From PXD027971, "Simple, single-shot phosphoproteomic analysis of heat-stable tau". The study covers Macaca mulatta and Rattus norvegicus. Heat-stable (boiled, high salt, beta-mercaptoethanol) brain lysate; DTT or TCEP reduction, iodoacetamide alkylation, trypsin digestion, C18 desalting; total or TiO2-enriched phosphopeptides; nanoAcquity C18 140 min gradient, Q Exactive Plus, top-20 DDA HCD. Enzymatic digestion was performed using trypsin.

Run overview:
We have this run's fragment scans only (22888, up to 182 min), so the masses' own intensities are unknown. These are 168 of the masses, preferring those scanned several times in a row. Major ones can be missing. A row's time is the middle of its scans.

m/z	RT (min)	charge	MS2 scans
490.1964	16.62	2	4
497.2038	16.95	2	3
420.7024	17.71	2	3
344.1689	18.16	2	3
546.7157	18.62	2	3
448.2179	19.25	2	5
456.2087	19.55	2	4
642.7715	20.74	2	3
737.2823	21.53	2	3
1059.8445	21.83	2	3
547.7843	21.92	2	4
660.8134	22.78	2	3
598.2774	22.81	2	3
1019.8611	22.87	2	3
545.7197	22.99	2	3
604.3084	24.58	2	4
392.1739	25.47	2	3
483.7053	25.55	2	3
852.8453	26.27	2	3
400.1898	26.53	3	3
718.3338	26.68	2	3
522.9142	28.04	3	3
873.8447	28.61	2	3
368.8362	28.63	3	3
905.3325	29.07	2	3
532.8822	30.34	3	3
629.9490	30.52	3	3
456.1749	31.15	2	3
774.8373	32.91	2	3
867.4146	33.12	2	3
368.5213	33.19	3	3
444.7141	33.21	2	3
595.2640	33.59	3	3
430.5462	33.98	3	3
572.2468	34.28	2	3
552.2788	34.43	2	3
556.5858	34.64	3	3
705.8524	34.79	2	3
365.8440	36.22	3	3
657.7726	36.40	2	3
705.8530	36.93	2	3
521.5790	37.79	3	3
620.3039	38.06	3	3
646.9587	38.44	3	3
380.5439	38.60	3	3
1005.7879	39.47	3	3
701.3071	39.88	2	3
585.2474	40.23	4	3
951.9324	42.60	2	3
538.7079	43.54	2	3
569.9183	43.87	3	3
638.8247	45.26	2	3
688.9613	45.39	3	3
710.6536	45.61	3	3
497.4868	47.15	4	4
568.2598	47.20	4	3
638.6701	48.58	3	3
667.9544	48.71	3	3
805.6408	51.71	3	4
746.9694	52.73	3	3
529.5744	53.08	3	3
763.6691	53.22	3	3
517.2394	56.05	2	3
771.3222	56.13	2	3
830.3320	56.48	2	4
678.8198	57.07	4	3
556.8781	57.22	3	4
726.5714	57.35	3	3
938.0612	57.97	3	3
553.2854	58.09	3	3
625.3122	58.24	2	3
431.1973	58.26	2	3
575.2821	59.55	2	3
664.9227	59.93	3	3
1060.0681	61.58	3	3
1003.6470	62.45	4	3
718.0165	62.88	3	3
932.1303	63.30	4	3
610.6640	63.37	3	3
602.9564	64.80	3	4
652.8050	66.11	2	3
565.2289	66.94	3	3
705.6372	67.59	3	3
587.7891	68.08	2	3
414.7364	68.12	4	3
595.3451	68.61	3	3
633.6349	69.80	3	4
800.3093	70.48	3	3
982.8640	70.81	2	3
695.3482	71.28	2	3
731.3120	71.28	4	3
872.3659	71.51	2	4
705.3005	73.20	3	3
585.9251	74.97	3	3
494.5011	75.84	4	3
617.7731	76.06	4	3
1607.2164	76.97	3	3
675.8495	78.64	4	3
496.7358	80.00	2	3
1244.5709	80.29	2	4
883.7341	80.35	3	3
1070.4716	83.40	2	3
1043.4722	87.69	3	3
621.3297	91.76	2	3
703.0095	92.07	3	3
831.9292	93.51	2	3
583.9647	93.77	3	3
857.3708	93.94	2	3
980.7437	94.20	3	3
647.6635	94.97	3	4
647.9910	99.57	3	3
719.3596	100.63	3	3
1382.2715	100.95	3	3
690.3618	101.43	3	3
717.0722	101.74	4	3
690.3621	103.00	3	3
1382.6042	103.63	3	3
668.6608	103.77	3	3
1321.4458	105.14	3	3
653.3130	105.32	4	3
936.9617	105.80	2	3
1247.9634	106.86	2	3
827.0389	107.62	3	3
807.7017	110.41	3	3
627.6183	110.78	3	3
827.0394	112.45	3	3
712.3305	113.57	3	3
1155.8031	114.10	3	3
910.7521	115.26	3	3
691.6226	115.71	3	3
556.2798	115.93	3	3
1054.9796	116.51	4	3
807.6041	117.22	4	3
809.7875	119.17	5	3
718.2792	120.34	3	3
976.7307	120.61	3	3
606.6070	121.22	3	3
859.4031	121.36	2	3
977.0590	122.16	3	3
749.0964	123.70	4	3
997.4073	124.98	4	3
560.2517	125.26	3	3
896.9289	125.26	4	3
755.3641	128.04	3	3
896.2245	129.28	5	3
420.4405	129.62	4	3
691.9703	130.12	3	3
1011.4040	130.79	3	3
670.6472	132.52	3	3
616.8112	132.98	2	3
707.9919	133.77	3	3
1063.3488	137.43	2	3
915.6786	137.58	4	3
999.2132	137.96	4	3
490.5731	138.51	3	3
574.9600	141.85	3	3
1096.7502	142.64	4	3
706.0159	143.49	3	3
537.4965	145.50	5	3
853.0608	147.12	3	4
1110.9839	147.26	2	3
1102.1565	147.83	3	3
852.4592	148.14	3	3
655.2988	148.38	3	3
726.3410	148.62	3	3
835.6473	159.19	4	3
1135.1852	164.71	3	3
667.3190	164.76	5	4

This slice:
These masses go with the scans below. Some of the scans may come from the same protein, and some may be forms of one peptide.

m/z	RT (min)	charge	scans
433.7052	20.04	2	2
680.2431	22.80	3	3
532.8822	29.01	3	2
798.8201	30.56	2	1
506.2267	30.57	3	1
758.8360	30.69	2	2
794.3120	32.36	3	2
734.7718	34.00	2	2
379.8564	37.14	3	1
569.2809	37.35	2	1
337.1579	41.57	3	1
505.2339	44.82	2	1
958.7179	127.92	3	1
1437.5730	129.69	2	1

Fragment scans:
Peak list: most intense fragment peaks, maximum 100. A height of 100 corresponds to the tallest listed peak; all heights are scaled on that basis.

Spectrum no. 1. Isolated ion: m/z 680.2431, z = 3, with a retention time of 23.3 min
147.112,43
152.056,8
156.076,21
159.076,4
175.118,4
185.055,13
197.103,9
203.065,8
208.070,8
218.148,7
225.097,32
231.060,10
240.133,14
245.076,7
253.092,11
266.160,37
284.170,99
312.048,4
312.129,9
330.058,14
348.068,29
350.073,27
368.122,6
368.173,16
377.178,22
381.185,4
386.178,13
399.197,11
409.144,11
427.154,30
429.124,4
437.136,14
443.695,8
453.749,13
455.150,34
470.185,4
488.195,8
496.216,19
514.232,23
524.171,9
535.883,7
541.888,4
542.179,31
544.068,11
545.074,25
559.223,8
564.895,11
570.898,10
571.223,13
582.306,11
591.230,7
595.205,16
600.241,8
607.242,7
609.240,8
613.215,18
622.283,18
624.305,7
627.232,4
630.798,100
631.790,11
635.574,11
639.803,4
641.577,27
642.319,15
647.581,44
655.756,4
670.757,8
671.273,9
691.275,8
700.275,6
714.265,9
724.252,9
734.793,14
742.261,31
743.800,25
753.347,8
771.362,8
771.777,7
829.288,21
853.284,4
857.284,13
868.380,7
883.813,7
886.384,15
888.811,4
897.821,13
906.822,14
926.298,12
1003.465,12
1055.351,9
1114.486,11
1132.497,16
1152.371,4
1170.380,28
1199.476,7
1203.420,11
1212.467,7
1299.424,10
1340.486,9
Fragment assignments:
284.170 → y2
647.581 → precursor-H3PO4+++
147.112 → y1
266.160 → y2-H2O
455.150 → b4
225.097 → internal SH
542.179 → b5
742.261 → b7
427.154 → a4
1170.380 → b11-H3PO4
743.800 → y13-H3PO4++
377.178 → y6-H2O++
829.288 → b15-H3PO4++
496.216 → y4-H2O
613.215 → b6
595.205 → b6-H2O
886.384 → y7
642.319 → y5
437.136 → b4-H2O
857.284 → b8
386.178 → y6++
897.821 → b16-H3PO4++
926.298 → b9-H3PO4
399.197 → y3
253.092 → internal DH
1299.424 → b12-H3PO4
231.060 → b2
1055.351 → b10-H3PO4
714.265 → b13-H3PO4++
724.252 → b7-H2O
524.171 → b5-H2O
312.129 → internal SHS
197.103 → internal SH-CO
443.695 → y7++
488.195 → internal DEKD
203.065 → a2
753.347 → y6-H2O
600.241 → y10-H3PO4++
771.362 → y6
245.076 → internal ED
624.305 → y5-H2O
1199.476 → y10-H3PO4
868.380 → y7-H2O
771.777 → b14-H3PO4++
700.275 → y12-H3PO4++
381.185 → y3-H2O
159.076 → internal SA
Peptide candidates: {"DDSHSAEDS(ph)EDEKDDHK": "99%"}
Protein: Nuclear ubiquitous casein and cyclin-dependent kinase substrate 1 (Nucks1, Q9EPJ0, Rattus norvegicus)

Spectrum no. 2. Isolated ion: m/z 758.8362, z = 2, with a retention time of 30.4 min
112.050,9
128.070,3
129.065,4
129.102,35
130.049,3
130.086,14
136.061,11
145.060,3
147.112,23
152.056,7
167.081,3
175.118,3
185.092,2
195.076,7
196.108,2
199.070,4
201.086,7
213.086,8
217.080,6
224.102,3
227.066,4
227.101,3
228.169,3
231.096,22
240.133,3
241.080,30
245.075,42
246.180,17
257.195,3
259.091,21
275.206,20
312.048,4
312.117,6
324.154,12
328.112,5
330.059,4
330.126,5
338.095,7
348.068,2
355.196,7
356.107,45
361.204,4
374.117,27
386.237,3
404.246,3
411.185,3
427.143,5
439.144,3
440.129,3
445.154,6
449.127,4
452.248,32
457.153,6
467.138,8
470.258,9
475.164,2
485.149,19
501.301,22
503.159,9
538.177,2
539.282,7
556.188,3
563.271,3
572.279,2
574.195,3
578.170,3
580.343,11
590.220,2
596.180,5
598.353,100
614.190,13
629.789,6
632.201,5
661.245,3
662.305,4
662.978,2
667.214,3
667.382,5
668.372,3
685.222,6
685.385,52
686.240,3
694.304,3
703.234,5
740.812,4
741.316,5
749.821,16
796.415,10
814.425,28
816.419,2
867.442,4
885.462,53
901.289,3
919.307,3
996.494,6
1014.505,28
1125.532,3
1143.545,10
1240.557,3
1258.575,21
Fragment assignments:
598.353 → y5
885.462 → y8
685.385 → y6
356.107 → b3-H2O
245.075 → internal ED
129.102 → y1-H2O
452.248 → internal PPEK
241.080 → b2-H2O
1014.505 → y9
814.425 → y7
374.117 → b3
147.112 → y1
231.096 → a2
501.301 → y4
1258.575 → y11
259.091 → b2
275.206 → y2
485.149 → b4-H2O
749.821 → precursor-H2O++
130.086 → y1-NH3
614.190 → b5-H2O
324.154 → internal PPE
580.343 → y5-H2O
796.415 → y7-H2O
1143.545 → y10
503.159 → b4
355.196 → internal PEK
201.086 → internal EA
312.117 → internal EEA-H2O
685.222 → b6-H2O
629.789 → y11++
445.154 → internal DEEA
996.494 → y9-H2O
217.080 → internal ES
632.201 → b5
703.234 → b6
330.126 → internal EEA
227.066 → internal ED-H2O
199.070 → internal ES-H2O
257.195 → y2-H2O
563.271 → y10-H2O++
411.185 → internal ESPP
404.246 → y3
167.081 → internal SP-H2O
694.304 → y12++
227.101 → internal PE
1125.532 → y10-H2O
1240.557 → y11-H2O
386.237 → y3-H2O
919.307 → b8
185.092 → internal SP
572.279 → y10++
475.164 → a4
Peptide candidates: {"EEDEEAESPPEKK": "99%"}
Protein: Nuclear ubiquitous casein and cyclin-dependent kinase substrate 1 (Nucks1, Q9EPJ0, Rattus norvegicus)

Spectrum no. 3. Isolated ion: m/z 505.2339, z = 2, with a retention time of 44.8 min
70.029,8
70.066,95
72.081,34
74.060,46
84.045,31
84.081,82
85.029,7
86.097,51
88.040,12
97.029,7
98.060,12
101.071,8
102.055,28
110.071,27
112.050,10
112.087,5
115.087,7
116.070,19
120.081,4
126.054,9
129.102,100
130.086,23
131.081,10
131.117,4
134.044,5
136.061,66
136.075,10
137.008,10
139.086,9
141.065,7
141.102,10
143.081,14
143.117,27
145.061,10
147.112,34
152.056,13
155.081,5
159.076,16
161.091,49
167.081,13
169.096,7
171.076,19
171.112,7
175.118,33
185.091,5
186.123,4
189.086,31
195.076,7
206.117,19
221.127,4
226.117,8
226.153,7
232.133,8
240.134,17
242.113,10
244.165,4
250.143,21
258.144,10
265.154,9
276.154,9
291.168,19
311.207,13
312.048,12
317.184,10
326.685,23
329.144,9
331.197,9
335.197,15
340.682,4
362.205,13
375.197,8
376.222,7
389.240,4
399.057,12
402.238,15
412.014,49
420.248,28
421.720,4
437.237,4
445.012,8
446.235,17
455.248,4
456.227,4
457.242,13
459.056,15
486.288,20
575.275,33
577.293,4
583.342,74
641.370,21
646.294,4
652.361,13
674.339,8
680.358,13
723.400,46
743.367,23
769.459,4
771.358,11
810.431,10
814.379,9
Fragment assignments:
129.102 → y1-H2O
70.066 → imm(P)
84.081 → imm(K-NH3)
583.342 → y5
86.097 → imm(L/I)
161.091 → a2
74.060 → a1
723.400 → y7-H3PO4
147.112 → y1
189.086 → b2
84.045 → imm(E-H2O)
102.055 → imm(E)
130.086 → y1-NH3
326.685 → y6-H3PO4++
486.288 → y4
171.076 → b2-H2O
362.205 → y7-H3PO4++
652.361 → y6-H3PO4
810.431 → y8-H3PO4
258.144 → y2-H2O
242.113 → b3-H2O
276.154 → y2
329.144 → b4-H3PO4
437.237 → internal PPLE
389.240 → y3
Peptide candidates: {"TSAS(ph)PPLEK": "99%"}
Protein: Nuclear ubiquitous casein and cyclin-dependent kinase substrate 1 (Nucks1, Q9EPJ0, Rattus norvegicus)

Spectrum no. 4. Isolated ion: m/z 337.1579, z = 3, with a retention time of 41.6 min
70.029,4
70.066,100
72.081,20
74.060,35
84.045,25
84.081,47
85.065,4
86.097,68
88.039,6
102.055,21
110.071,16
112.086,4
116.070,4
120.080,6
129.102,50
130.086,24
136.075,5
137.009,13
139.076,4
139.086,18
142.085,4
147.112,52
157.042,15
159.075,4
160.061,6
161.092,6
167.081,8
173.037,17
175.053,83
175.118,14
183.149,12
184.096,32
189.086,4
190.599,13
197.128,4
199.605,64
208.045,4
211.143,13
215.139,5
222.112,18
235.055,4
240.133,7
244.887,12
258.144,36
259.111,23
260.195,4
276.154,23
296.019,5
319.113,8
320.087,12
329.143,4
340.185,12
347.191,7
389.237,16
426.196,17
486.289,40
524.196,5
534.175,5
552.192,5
The same neutral mass as scan 3, at another charge, but 3 min earlier. Shared peaks include scan 3's b2, y1, y2, y3 and y4.
Fragment assignments:
70.066 → imm(P)
86.097 → imm(L/I)
147.112 → y1
129.102 → y1-H2O
84.081 → imm(K-NH3)
486.289 → y4
258.144 → y2-H2O
74.060 → y1++
84.045 → imm(E-H2O)
130.086 → y1-NH3
276.154 → y2
102.055 → imm(E)
426.196 → b5-H3PO4
389.237 → y3
340.185 → internal PLE
161.092 → a2
189.086 → b2
329.143 → b4-H3PO4
Peptide candidates: {"TSAS(ph)PPLEK": "95%"}
Protein: Nuclear ubiquitous casein and cyclin-dependent kinase substrate 1 (Nucks1, Q9EPJ0, Rattus norvegicus)

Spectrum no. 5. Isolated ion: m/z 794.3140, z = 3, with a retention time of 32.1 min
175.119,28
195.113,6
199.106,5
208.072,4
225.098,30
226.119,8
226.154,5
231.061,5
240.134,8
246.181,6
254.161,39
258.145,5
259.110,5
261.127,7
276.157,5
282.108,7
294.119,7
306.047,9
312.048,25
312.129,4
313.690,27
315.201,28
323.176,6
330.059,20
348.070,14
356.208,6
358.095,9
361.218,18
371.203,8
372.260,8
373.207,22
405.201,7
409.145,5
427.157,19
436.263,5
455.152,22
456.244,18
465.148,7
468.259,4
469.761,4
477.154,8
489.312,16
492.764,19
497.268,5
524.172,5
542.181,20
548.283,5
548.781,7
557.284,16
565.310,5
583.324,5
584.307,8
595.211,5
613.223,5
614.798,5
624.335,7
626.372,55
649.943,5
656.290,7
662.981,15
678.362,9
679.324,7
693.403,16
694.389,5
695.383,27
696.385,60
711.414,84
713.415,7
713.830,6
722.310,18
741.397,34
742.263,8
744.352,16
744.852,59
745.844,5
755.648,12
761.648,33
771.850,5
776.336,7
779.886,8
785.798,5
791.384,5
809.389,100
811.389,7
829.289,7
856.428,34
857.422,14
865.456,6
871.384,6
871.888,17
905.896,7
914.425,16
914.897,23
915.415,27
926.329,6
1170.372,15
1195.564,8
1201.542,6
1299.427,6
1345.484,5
Relative to scan 1, this peptide measures about 342.21 Da heavier. Recurring here: that scan's b2, b4, b5, b6 and b7. Moved by the same mass, divided by the ion's charge: that scan's y1 to 489.312 (y4 here), y2 to 626.372 (y5 here), y3 to 741.397 (y6 here), y6++ to 557.284 (y9++ here), y7++ to 614.798 (y10++ here).
Fragment assignments:
626.372 → y5
856.428 → y7
741.397 → y6
761.648 → precursor-H3PO4+++
315.201 → internal KSV
175.119 → y1
313.690 → y5++
914.897 → y16-H3PO4++
455.152 → b4
542.181 → b5
492.764 → y8++
427.157 → a4
361.218 → y3
489.312 → y4
557.284 → y9++
1170.372 → b11-H3PO4
371.203 → y6++
742.263 → b7
679.324 → y11++
294.119 → internal SHS-H2O
829.289 → b15-H3PO4++
871.384 → y15-H3PO4++
713.830 → y12-H3PO4++
1299.427 → b12-H3PO4
548.283 → y9-H2O++
231.061 → b2
613.223 → b6
614.798 → y10++
524.172 → b5-H2O
595.211 → b6-H2O
312.129 → internal SHS
Peptide candidates: {"DDSHSAEDS(ph)EDEKDDHKSVR": "99%"}
Protein: Nuclear ubiquitous casein and cyclin-dependent kinase substrate 1 (Nucks1, Q9EPJ0, Rattus norvegicus)

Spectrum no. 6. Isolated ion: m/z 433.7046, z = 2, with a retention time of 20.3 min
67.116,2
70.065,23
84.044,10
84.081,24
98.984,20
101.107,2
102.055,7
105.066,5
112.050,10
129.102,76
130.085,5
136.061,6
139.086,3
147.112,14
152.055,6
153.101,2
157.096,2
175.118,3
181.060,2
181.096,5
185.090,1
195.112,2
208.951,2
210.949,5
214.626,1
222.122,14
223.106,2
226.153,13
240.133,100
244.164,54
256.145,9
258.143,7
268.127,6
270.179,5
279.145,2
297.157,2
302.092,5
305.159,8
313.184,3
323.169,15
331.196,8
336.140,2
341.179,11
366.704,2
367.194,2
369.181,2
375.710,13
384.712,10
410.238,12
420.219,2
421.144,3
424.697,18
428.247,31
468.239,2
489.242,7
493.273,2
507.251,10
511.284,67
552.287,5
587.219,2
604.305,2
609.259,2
Fragment assignments:
240.133 → b2-H2O
129.102 → y1-H2O
511.284 → y5-H3PO4
244.164 → y2
428.247 → y4
84.081 → imm(K-NH3)
70.065 → imm(P)
424.697 → precursor-H2O++
147.112 → y1
226.153 → y2-H2O
410.238 → y4-H2O
341.179 → b3-H3PO4
84.044 → imm(E-H2O)
384.712 → precursor-H3PO4++
256.145 → y5-H3PO4++
331.196 → y3
102.055 → a1
258.143 → b2
130.085 → y1-NH3
421.144 → b3-H2O
313.184 → y3-H2O
369.181 → y6++
609.259 → y5
101.107 → imm(K)
157.096 → internal PS-CO
214.626 → y4++
185.090 → internal PS
Peptide candidates: {"EKT(ph)PSPK": "99%"}
Protein: Nuclear ubiquitous casein and cyclin-dependent kinase substrate 1 (Nucks1, Q9EPJ0, Rattus norvegicus)

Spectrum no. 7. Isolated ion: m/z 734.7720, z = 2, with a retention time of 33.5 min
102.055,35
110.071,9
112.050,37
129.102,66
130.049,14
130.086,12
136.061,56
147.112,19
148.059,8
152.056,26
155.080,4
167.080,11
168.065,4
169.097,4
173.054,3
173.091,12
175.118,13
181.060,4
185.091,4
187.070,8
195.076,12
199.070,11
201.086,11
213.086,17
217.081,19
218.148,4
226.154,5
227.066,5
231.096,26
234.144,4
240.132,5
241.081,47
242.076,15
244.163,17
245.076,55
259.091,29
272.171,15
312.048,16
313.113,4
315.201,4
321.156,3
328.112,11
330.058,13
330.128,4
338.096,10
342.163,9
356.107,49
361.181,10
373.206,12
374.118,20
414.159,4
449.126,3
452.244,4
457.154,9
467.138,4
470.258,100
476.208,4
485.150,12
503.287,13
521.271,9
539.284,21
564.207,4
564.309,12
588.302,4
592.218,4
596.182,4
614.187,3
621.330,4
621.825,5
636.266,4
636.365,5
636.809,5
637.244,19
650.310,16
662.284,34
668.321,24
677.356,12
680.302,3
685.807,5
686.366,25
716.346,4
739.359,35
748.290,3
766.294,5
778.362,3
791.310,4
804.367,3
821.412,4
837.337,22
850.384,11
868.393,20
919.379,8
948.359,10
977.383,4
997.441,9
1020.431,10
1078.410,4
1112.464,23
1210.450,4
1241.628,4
Against scan 2, the neutral mass is about 48.13 Da lighter. Recurring here: scan 2's b2, b3 and y1. Moved by the same mass: that scan's y7 to 766.294 (y6 here), y8 to 837.337 (y7 here), y11 to 1210.450 (y10 here).
Fragment assignments:
470.258 → y4
129.102 → y1-H2O
356.107 → b3-H2O
241.081 → b2-H2O
739.359 → y7-H3PO4
102.055 → a1
259.091 → b2
231.096 → a2
668.321 → y6-H3PO4
1112.464 → y10-H3PO4
837.337 → y7
539.284 → y5-H3PO4
868.393 → y8-H3PO4
374.118 → b3
147.112 → y1
373.206 → y3
485.150 → b4-H2O
130.086 → y1-NH3
948.359 → y8-H2O
997.441 → y9-H3PO4
766.294 → y6
330.128 → internal EEA
1210.450 → y10
452.244 → y4-H2O
614.187 → b5-H2O
748.290 → y6-H2O
Peptide candidates: {"EEDEEAES(ph)PPEK": "98%"}
Protein: Nuclear ubiquitous casein and cyclin-dependent kinase substrate 1 (Nucks1, Q9EPJ0, Rattus norvegicus)

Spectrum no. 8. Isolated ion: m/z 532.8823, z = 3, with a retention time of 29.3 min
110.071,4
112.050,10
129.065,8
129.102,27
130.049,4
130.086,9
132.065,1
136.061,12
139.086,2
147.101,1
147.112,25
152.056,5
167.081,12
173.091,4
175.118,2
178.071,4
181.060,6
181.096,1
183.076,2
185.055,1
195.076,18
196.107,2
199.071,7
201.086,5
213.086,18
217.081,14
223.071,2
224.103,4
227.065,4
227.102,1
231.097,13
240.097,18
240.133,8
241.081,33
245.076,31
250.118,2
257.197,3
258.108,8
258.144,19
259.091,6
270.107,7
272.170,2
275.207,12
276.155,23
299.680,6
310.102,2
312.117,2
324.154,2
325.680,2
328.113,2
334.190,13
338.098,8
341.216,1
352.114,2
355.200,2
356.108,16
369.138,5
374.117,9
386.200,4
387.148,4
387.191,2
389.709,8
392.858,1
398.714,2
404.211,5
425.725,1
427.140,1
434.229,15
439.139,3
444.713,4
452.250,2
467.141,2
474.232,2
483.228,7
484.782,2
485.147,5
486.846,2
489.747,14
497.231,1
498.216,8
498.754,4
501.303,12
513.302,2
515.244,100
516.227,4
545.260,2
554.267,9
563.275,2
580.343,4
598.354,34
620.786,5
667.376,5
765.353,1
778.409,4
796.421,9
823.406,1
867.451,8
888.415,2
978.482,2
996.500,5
Relative to scan 2, this peptide measures about 79.97 Da heavier. Shared peaks include scan 2's b2, b3, y1, y2, y4 and y5. Moved by the same mass: scan 2's y6 to 765.353.
Fragment assignments:
598.354 → y5
241.081 → b2-H2O
129.102 → y1-H2O
147.112 → y1
356.108 → b3-H2O
434.229 → y8-H3PO4++
334.190 → y6-H3PO4++
231.097 → a2
275.207 → y2
501.303 → y4
374.117 → b3
130.086 → y1-NH3
796.421 → y7-H3PO4
867.451 → y8-H3PO4
259.091 → b2
299.680 → y5++
667.376 → y6-H3PO4
996.500 → y9-H3PO4
485.147 → b4-H2O
620.786 → y11-H3PO4++
580.343 → y5-H2O
498.754 → y9-H3PO4++
257.197 → y2-H2O
452.250 → internal PPEK
324.154 → internal PPE
398.714 → y7-H3PO4++
563.275 → y10-H3PO4++
765.353 → y6
Peptide candidates: {"EEDEEAES(ph)PPEKK": "99%"}
Protein: Nuclear ubiquitous casein and cyclin-dependent kinase substrate 1 (Nucks1, Q9EPJ0, Rattus norvegicus)

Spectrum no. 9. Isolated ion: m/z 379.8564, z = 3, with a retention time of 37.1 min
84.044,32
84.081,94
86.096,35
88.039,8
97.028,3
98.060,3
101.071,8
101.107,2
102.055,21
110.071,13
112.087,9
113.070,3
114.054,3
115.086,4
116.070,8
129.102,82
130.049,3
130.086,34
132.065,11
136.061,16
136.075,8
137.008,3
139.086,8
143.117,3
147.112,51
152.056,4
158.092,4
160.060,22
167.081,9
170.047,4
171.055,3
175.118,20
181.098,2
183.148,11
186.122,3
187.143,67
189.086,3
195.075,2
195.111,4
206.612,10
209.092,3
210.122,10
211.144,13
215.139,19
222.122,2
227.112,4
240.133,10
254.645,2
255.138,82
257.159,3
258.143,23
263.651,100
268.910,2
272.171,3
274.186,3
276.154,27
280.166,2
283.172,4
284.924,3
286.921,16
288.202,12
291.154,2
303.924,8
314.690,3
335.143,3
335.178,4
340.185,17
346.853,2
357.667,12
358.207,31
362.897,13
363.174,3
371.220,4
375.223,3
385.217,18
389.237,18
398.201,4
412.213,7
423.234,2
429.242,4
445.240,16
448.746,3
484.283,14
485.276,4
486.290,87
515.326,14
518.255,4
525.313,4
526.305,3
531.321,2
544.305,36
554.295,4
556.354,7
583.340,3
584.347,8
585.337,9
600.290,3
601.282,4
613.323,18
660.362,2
Relative to scan 3, the neutral mass is about 128.09 Da heavier. Recurring here: scan 3's y1, y2, y3, y4 and y5.
Fragment assignments:
84.081 → imm(K-NH3)
486.290 → y4
129.102 → y1-H2O
147.112 → y1
86.096 → imm(L/I)
130.086 → y1-NH3
84.044 → imm(E-H2O)
276.154 → y2
258.143 → y2-H2O
102.055 → imm(E)
389.237 → y3
340.185 → internal PLE
554.295 → b6-H3PO4
283.172 → y5-H2O++
583.340 → y5
101.107 → a1
Peptide candidates: {"KTSAS(ph)PPLEK": "90%"}
Protein: Nuclear ubiquitous casein and cyclin-dependent kinase substrate 1 (Nucks1, Q9EPJ0, Rattus norvegicus)

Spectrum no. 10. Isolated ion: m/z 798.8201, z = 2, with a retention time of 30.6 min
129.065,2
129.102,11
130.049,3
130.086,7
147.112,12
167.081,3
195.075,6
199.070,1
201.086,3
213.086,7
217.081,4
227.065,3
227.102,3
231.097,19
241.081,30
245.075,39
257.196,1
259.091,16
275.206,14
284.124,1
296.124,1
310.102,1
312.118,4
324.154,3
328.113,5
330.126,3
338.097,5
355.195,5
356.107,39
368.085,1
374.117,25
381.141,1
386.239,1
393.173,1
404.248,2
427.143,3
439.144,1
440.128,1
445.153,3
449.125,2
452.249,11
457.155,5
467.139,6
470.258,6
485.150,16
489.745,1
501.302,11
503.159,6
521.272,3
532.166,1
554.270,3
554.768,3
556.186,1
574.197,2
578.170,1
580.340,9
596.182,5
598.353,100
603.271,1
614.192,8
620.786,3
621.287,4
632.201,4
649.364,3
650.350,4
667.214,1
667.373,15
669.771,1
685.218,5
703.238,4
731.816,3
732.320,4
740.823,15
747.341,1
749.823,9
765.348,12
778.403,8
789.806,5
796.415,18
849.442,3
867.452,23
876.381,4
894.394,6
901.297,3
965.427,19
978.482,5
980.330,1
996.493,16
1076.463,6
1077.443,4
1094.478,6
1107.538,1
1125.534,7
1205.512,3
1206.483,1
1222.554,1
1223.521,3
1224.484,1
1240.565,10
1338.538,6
The same neutral mass as scan 8, in a different charge state. The peaks in common include that scan's b2, b3, y1, y2, y4, y5 and y6.
Fragment assignments:
598.353 → y5
245.075 → internal ED
356.107 → b3-H2O
241.081 → b2-H2O
374.117 → b3
867.452 → y8-H3PO4
965.427 → y8
231.097 → a2
796.415 → y7-H3PO4
259.091 → b2
996.493 → y9-H3PO4
485.150 → b4-H2O
667.373 → y6-H3PO4
275.206 → y2
765.348 → y6
147.112 → y1
452.249 → internal PPEK
501.302 → y4
129.102 → y1-H2O
1240.565 → y11-H3PO4
749.823 → precursor-H3PO4++
580.340 → y5-H2O
614.192 → b5-H2O
1125.534 → y10-H3PO4
130.086 → y1-NH3
503.159 → b4
1076.463 → y9-H2O
894.394 → y7
1094.478 → y9
1338.538 → y11
789.806 → precursor-H2O++
355.195 → internal PEK
1077.443 → y9-NH3
876.381 → y7-H2O
217.081 → internal ED-CO
632.201 → b5
312.118 → internal EEA-H2O
703.238 → b6
621.287 → y11-H3PO4++ 13C
445.153 → internal DEEA
620.786 → y11-H3PO4++
227.065 → internal ED-H2O
1205.512 → y10-H2O
201.086 → internal EA
324.154 → internal PPE
901.297 → b8-H3PO4
330.126 → internal EEA
227.102 → internal PE
1223.521 → y10
404.248 → y3
1206.483 → y10-NH3
669.771 → y11++
368.085 → internal AES(ph)
386.239 → y3-H2O
257.196 → y2-H2O
747.341 → y6-H2O
Peptide candidates: {"EEDEEAES(ph)PPEKK": "99%"}
Protein: Nuclear ubiquitous casein and cyclin-dependent kinase substrate 1 (Nucks1, Q9EPJ0, Rattus norvegicus)

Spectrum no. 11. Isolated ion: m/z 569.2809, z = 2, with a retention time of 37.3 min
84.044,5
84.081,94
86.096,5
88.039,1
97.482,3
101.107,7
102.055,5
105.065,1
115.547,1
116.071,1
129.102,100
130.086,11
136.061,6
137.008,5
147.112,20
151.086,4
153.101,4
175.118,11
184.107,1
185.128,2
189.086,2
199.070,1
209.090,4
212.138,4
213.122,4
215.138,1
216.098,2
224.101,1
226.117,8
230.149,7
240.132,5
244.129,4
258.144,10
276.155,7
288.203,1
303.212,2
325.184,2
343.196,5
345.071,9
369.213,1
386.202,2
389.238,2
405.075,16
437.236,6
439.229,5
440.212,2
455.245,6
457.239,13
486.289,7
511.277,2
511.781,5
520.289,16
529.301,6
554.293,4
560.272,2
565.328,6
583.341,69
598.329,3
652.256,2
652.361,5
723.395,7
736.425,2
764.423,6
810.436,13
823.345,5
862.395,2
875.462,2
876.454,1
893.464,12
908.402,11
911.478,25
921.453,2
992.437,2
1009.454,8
The same neutral mass as scan 9, in a different charge state and at about the same time. Recurring here: that scan's y1, y2, y3, y4 and y5.
Fragment assignments:
129.102 → y1-H2O
84.081 → imm(K-NH3)
583.341 → y5
911.478 → y9-H3PO4
147.112 → y1
520.289 → precursor-H3PO4++
810.436 → y8-H3PO4
457.239 → b5-H3PO4
893.464 → b9-H3PO4
908.402 → y8
130.086 → y1-NH3
258.144 → y2-H2O
1009.454 → y9
486.289 → y4
276.155 → y2
230.149 → b2
101.107 → a1
723.395 → y7-H3PO4
764.423 → b8-H3PO4
437.236 → internal PPLE
565.328 → y5-H2O
84.044 → imm(E-H2O)
86.096 → imm(L/I)
652.361 → y6-H3PO4
102.055 → imm(E)
212.138 → b2-H2O
213.122 → b2-NH3
554.293 → b6-H3PO4
560.272 → precursor-H2O++
652.256 → b6
992.437 → y9-NH3
389.238 → y3
862.395 → b8
189.086 → internal TS
Peptide candidates: {"KTSAS(ph)PPLEK": "98%"}
Protein: Nuclear ubiquitous casein and cyclin-dependent kinase substrate 1 (Nucks1, Q9EPJ0, Rattus norvegicus)

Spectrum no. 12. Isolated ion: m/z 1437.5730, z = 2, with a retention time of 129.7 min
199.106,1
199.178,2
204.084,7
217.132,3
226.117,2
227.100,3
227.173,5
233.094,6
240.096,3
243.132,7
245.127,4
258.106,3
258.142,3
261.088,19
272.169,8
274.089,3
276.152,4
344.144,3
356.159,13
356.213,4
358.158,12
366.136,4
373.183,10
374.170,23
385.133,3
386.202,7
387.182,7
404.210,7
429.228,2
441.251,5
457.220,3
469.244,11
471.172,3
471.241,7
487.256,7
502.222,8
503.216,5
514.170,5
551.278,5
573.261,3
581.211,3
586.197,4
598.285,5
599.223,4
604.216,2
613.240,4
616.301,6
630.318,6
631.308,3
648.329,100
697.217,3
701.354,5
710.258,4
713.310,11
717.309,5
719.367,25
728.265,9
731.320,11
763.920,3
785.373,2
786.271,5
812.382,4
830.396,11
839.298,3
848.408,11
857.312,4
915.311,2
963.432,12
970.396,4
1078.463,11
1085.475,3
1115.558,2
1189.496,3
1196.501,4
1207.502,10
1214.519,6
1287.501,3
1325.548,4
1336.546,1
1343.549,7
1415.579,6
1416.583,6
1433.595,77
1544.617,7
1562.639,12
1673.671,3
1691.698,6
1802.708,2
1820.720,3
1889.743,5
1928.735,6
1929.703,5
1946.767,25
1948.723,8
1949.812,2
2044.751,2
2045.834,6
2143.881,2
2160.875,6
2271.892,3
Fragment assignments:
648.329 → y5
1433.595 → y12
719.367 → y6
1946.767 → y17-H3PO4
374.170 → b3
261.088 → b2
356.159 → b3-H2O
963.432 → y8
1562.639 → y13
358.158 → internal LED
469.244 → b4-H2O
731.320 → b6
848.408 → y7
713.310 → b6-H2O
830.396 → b7
1078.463 → y9
1207.502 → y10
373.183 → internal PFQ
502.222 → internal PFQE
471.241 → internal LLED
487.256 → b4
387.182 → y3-NH3
1544.617 → y13-H2O
243.132 → internal LE
386.202 → y3-H2O
1343.549 → b12-H3PO4
404.210 → y3
1214.519 → b11-H3PO4
2045.834 → y18-H3PO4
2160.875 → y19-H3PO4
1416.583 → y12-NH3
233.094 → a2
1415.579 → y12-H2O
1691.698 → y14
1928.735 → b17-H3PO4
616.301 → b5
630.318 → y5-H2O
598.285 → b5-H2O
551.278 → y4
227.173 → internal LL
701.354 → y6-H2O
717.309 → y12++
1889.743 → y16-H3PO4
276.152 → y2
245.127 → internal PF
812.382 → b7-H2O
356.213 → internal LLE
586.197 → internal PEEDD
1085.475 → b10-H3PO4
227.100 → internal EP
258.142 → y2-H2O
1673.671 → y14-H2O
1189.496 → y10-H2O
631.308 → y5-NH3
471.172 → internal PEED
258.106 → internal QE
240.096 → internal QE-H2O
217.132 → internal PF-CO
344.144 → internal EDV
1820.720 → y15
1802.708 → y15-H2O
199.178 → internal LL-CO
2044.751 → y17
1336.546 → y11
199.106 → internal EP-CO
Peptide candidates: {"EMLLEDVGS(ph)EEEPEEDDEAPFQEK": "99%"}
Protein: Nuclear ubiquitous casein and cyclin-dependent kinase substrate 1 (Nucks1, Q9EPJ0, Rattus norvegicus)

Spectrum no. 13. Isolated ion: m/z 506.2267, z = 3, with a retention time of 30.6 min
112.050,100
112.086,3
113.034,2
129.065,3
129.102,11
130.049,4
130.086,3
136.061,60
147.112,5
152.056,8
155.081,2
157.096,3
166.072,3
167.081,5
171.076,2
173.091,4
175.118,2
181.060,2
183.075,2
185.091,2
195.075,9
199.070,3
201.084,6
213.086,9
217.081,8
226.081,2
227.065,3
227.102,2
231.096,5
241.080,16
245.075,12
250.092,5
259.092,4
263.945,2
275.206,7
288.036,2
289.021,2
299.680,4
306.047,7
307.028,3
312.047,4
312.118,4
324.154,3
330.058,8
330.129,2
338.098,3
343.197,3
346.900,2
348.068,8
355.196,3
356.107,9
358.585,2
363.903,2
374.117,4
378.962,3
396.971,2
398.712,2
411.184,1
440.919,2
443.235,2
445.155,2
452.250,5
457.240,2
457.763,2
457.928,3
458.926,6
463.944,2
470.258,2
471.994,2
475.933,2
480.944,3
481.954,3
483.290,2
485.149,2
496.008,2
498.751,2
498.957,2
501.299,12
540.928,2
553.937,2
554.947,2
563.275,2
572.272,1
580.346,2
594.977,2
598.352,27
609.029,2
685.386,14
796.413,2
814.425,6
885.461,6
The same neutral mass as scan 2, at another charge and at about the same time. Shared peaks include scan 2's y1, y2, y4, y5, y6, y7, y8 and y10++.
Fragment assignments:
598.352 → y5
241.080 → b2-H2O
685.386 → y6
501.299 → y4
129.102 → y1-H2O
356.107 → b3-H2O
275.206 → y2
885.461 → y8
814.425 → y7
147.112 → y1
452.250 → internal PPEK
231.096 → a2
374.117 → b3
299.680 → y5++
259.092 → b2
312.118 → internal EEA-H2O
324.154 → internal PPE
343.197 → y6++
355.196 → internal PEK
130.086 → y1-NH3
580.346 → y5-H2O
398.712 → y7-H2O++
498.751 → y9-H2O++
563.275 → y10-H2O++
796.413 → y7-H2O
445.155 → internal DEEA
485.149 → b4-H2O
443.235 → y8++
483.290 → y4-H2O
330.129 → internal EEA
572.272 → y10++
411.184 → internal ESPP
Peptide candidates: {"EEDEEAESPPEKK": "99%"}
Protein: Nuclear ubiquitous casein and cyclin-dependent kinase substrate 1 (Nucks1, Q9EPJ0, Rattus norvegicus)

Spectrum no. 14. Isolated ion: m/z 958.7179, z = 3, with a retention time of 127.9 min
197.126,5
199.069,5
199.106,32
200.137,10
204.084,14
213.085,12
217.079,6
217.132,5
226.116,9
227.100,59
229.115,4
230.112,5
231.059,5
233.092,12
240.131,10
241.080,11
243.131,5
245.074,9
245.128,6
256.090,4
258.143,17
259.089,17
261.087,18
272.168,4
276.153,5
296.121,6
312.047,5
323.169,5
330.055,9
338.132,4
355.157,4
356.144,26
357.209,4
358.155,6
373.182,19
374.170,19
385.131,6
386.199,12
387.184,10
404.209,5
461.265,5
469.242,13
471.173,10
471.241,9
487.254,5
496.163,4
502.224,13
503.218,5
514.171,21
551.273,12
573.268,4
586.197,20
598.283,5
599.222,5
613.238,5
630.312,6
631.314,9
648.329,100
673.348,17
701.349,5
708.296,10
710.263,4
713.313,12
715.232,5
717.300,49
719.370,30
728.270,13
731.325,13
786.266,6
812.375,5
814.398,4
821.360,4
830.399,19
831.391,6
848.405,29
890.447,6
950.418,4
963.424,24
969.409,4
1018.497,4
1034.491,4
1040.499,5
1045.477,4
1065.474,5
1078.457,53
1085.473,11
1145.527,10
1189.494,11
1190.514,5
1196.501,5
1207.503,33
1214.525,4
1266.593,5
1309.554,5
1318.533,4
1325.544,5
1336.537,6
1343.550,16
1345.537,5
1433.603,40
The same neutral mass as scan 12, in a different charge state, but 2 min earlier. Shared peaks include that scan's y6, y7, y8, y9, y10, y11, y12 and y12++.
Fragment assignments:
648.329 → y5
227.100 → internal EP
1078.457 → y9
717.300 → y12++
1433.603 → y12
1207.503 → y10
199.106 → internal EP-CO
719.370 → y6
848.405 → y7
356.144 → internal EEP
963.424 → y8
586.197 → internal PEEDD
830.399 → b7
374.170 → b3
373.182 → internal PFQ
261.087 → b2
258.143 → y2-H2O
259.089 → internal EE
1343.550 → b12-H3PO4
502.224 → internal PFQE
469.242 → b4-H2O
731.325 → b6
551.273 → y4
713.313 → b6-H2O
386.199 → y3-H2O
233.092 → a2
1189.494 → y10-H2O
1085.473 → b10-H3PO4
241.080 → internal EE-H2O
387.184 → y3-NH3
708.296 → y12-H2O++
471.241 → internal LLED
245.074 → internal ED
831.391 → y7-NH3
217.079 → internal ED-CO
630.312 → y5-H2O
1336.537 → y11
245.128 → internal ML
358.155 → internal LED
276.153 → y2
231.059 → internal DD
404.209 → y3
701.349 → y6-H2O
243.131 → internal LE
715.232 → internal PEEDDE
487.254 → b4
812.375 → b7-H2O
598.283 → b5-H2O
338.132 → internal EEP-H2O
1318.533 → y11-H2O
1214.525 → b11-H3PO4
Peptide candidates: {"EMLLEDVGS(ph)EEEPEEDDEAPFQEK": "99%"}
Protein: Nuclear ubiquitous casein and cyclin-dependent kinase substrate 1 (Nucks1, Q9EPJ0, Rattus norvegicus)

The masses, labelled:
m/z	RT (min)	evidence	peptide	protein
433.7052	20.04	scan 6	EKT(ph)PSPK	Nucks1
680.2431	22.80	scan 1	DDSHSAEDS(ph)EDEKDDHK	Nucks1
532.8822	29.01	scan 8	EEDEEAES(ph)PPEKK	Nucks1
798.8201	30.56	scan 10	EEDEEAES(ph)PPEKK	Nucks1
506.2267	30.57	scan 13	EEDEEAESPPEKK	Nucks1
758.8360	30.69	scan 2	EEDEEAESPPEKK	Nucks1
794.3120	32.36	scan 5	DDSHSAEDS(ph)EDEKDDHKSVR	Nucks1
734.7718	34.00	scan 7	EEDEEAES(ph)PPEK	Nucks1
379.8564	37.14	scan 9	KTSAS(ph)PPLEK	Nucks1
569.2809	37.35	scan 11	KTSAS(ph)PPLEK	Nucks1
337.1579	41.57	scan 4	TSAS(ph)PPLEK	Nucks1
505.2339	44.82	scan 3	TSAS(ph)PPLEK	Nucks1
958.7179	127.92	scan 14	EMLLEDVGS(ph)EEEPEEDDEAPFQEK	Nucks1
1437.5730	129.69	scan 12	EMLLEDVGS(ph)EEEPEEDDEAPFQEK	Nucks1

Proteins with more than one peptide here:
- Scans 1, 2, 3, 4, 5, 6, 7, 8, 9, 10, 11, 12, 13 and 14: 8 peptides of Nuclear ubiquitous casein and cyclin-dependent kinase substrate 1 (Nucks1, Q9EPJ0, Rattus norvegicus). These scans cover residues 71-90, 105-128 and 200-228 of its 243 residues.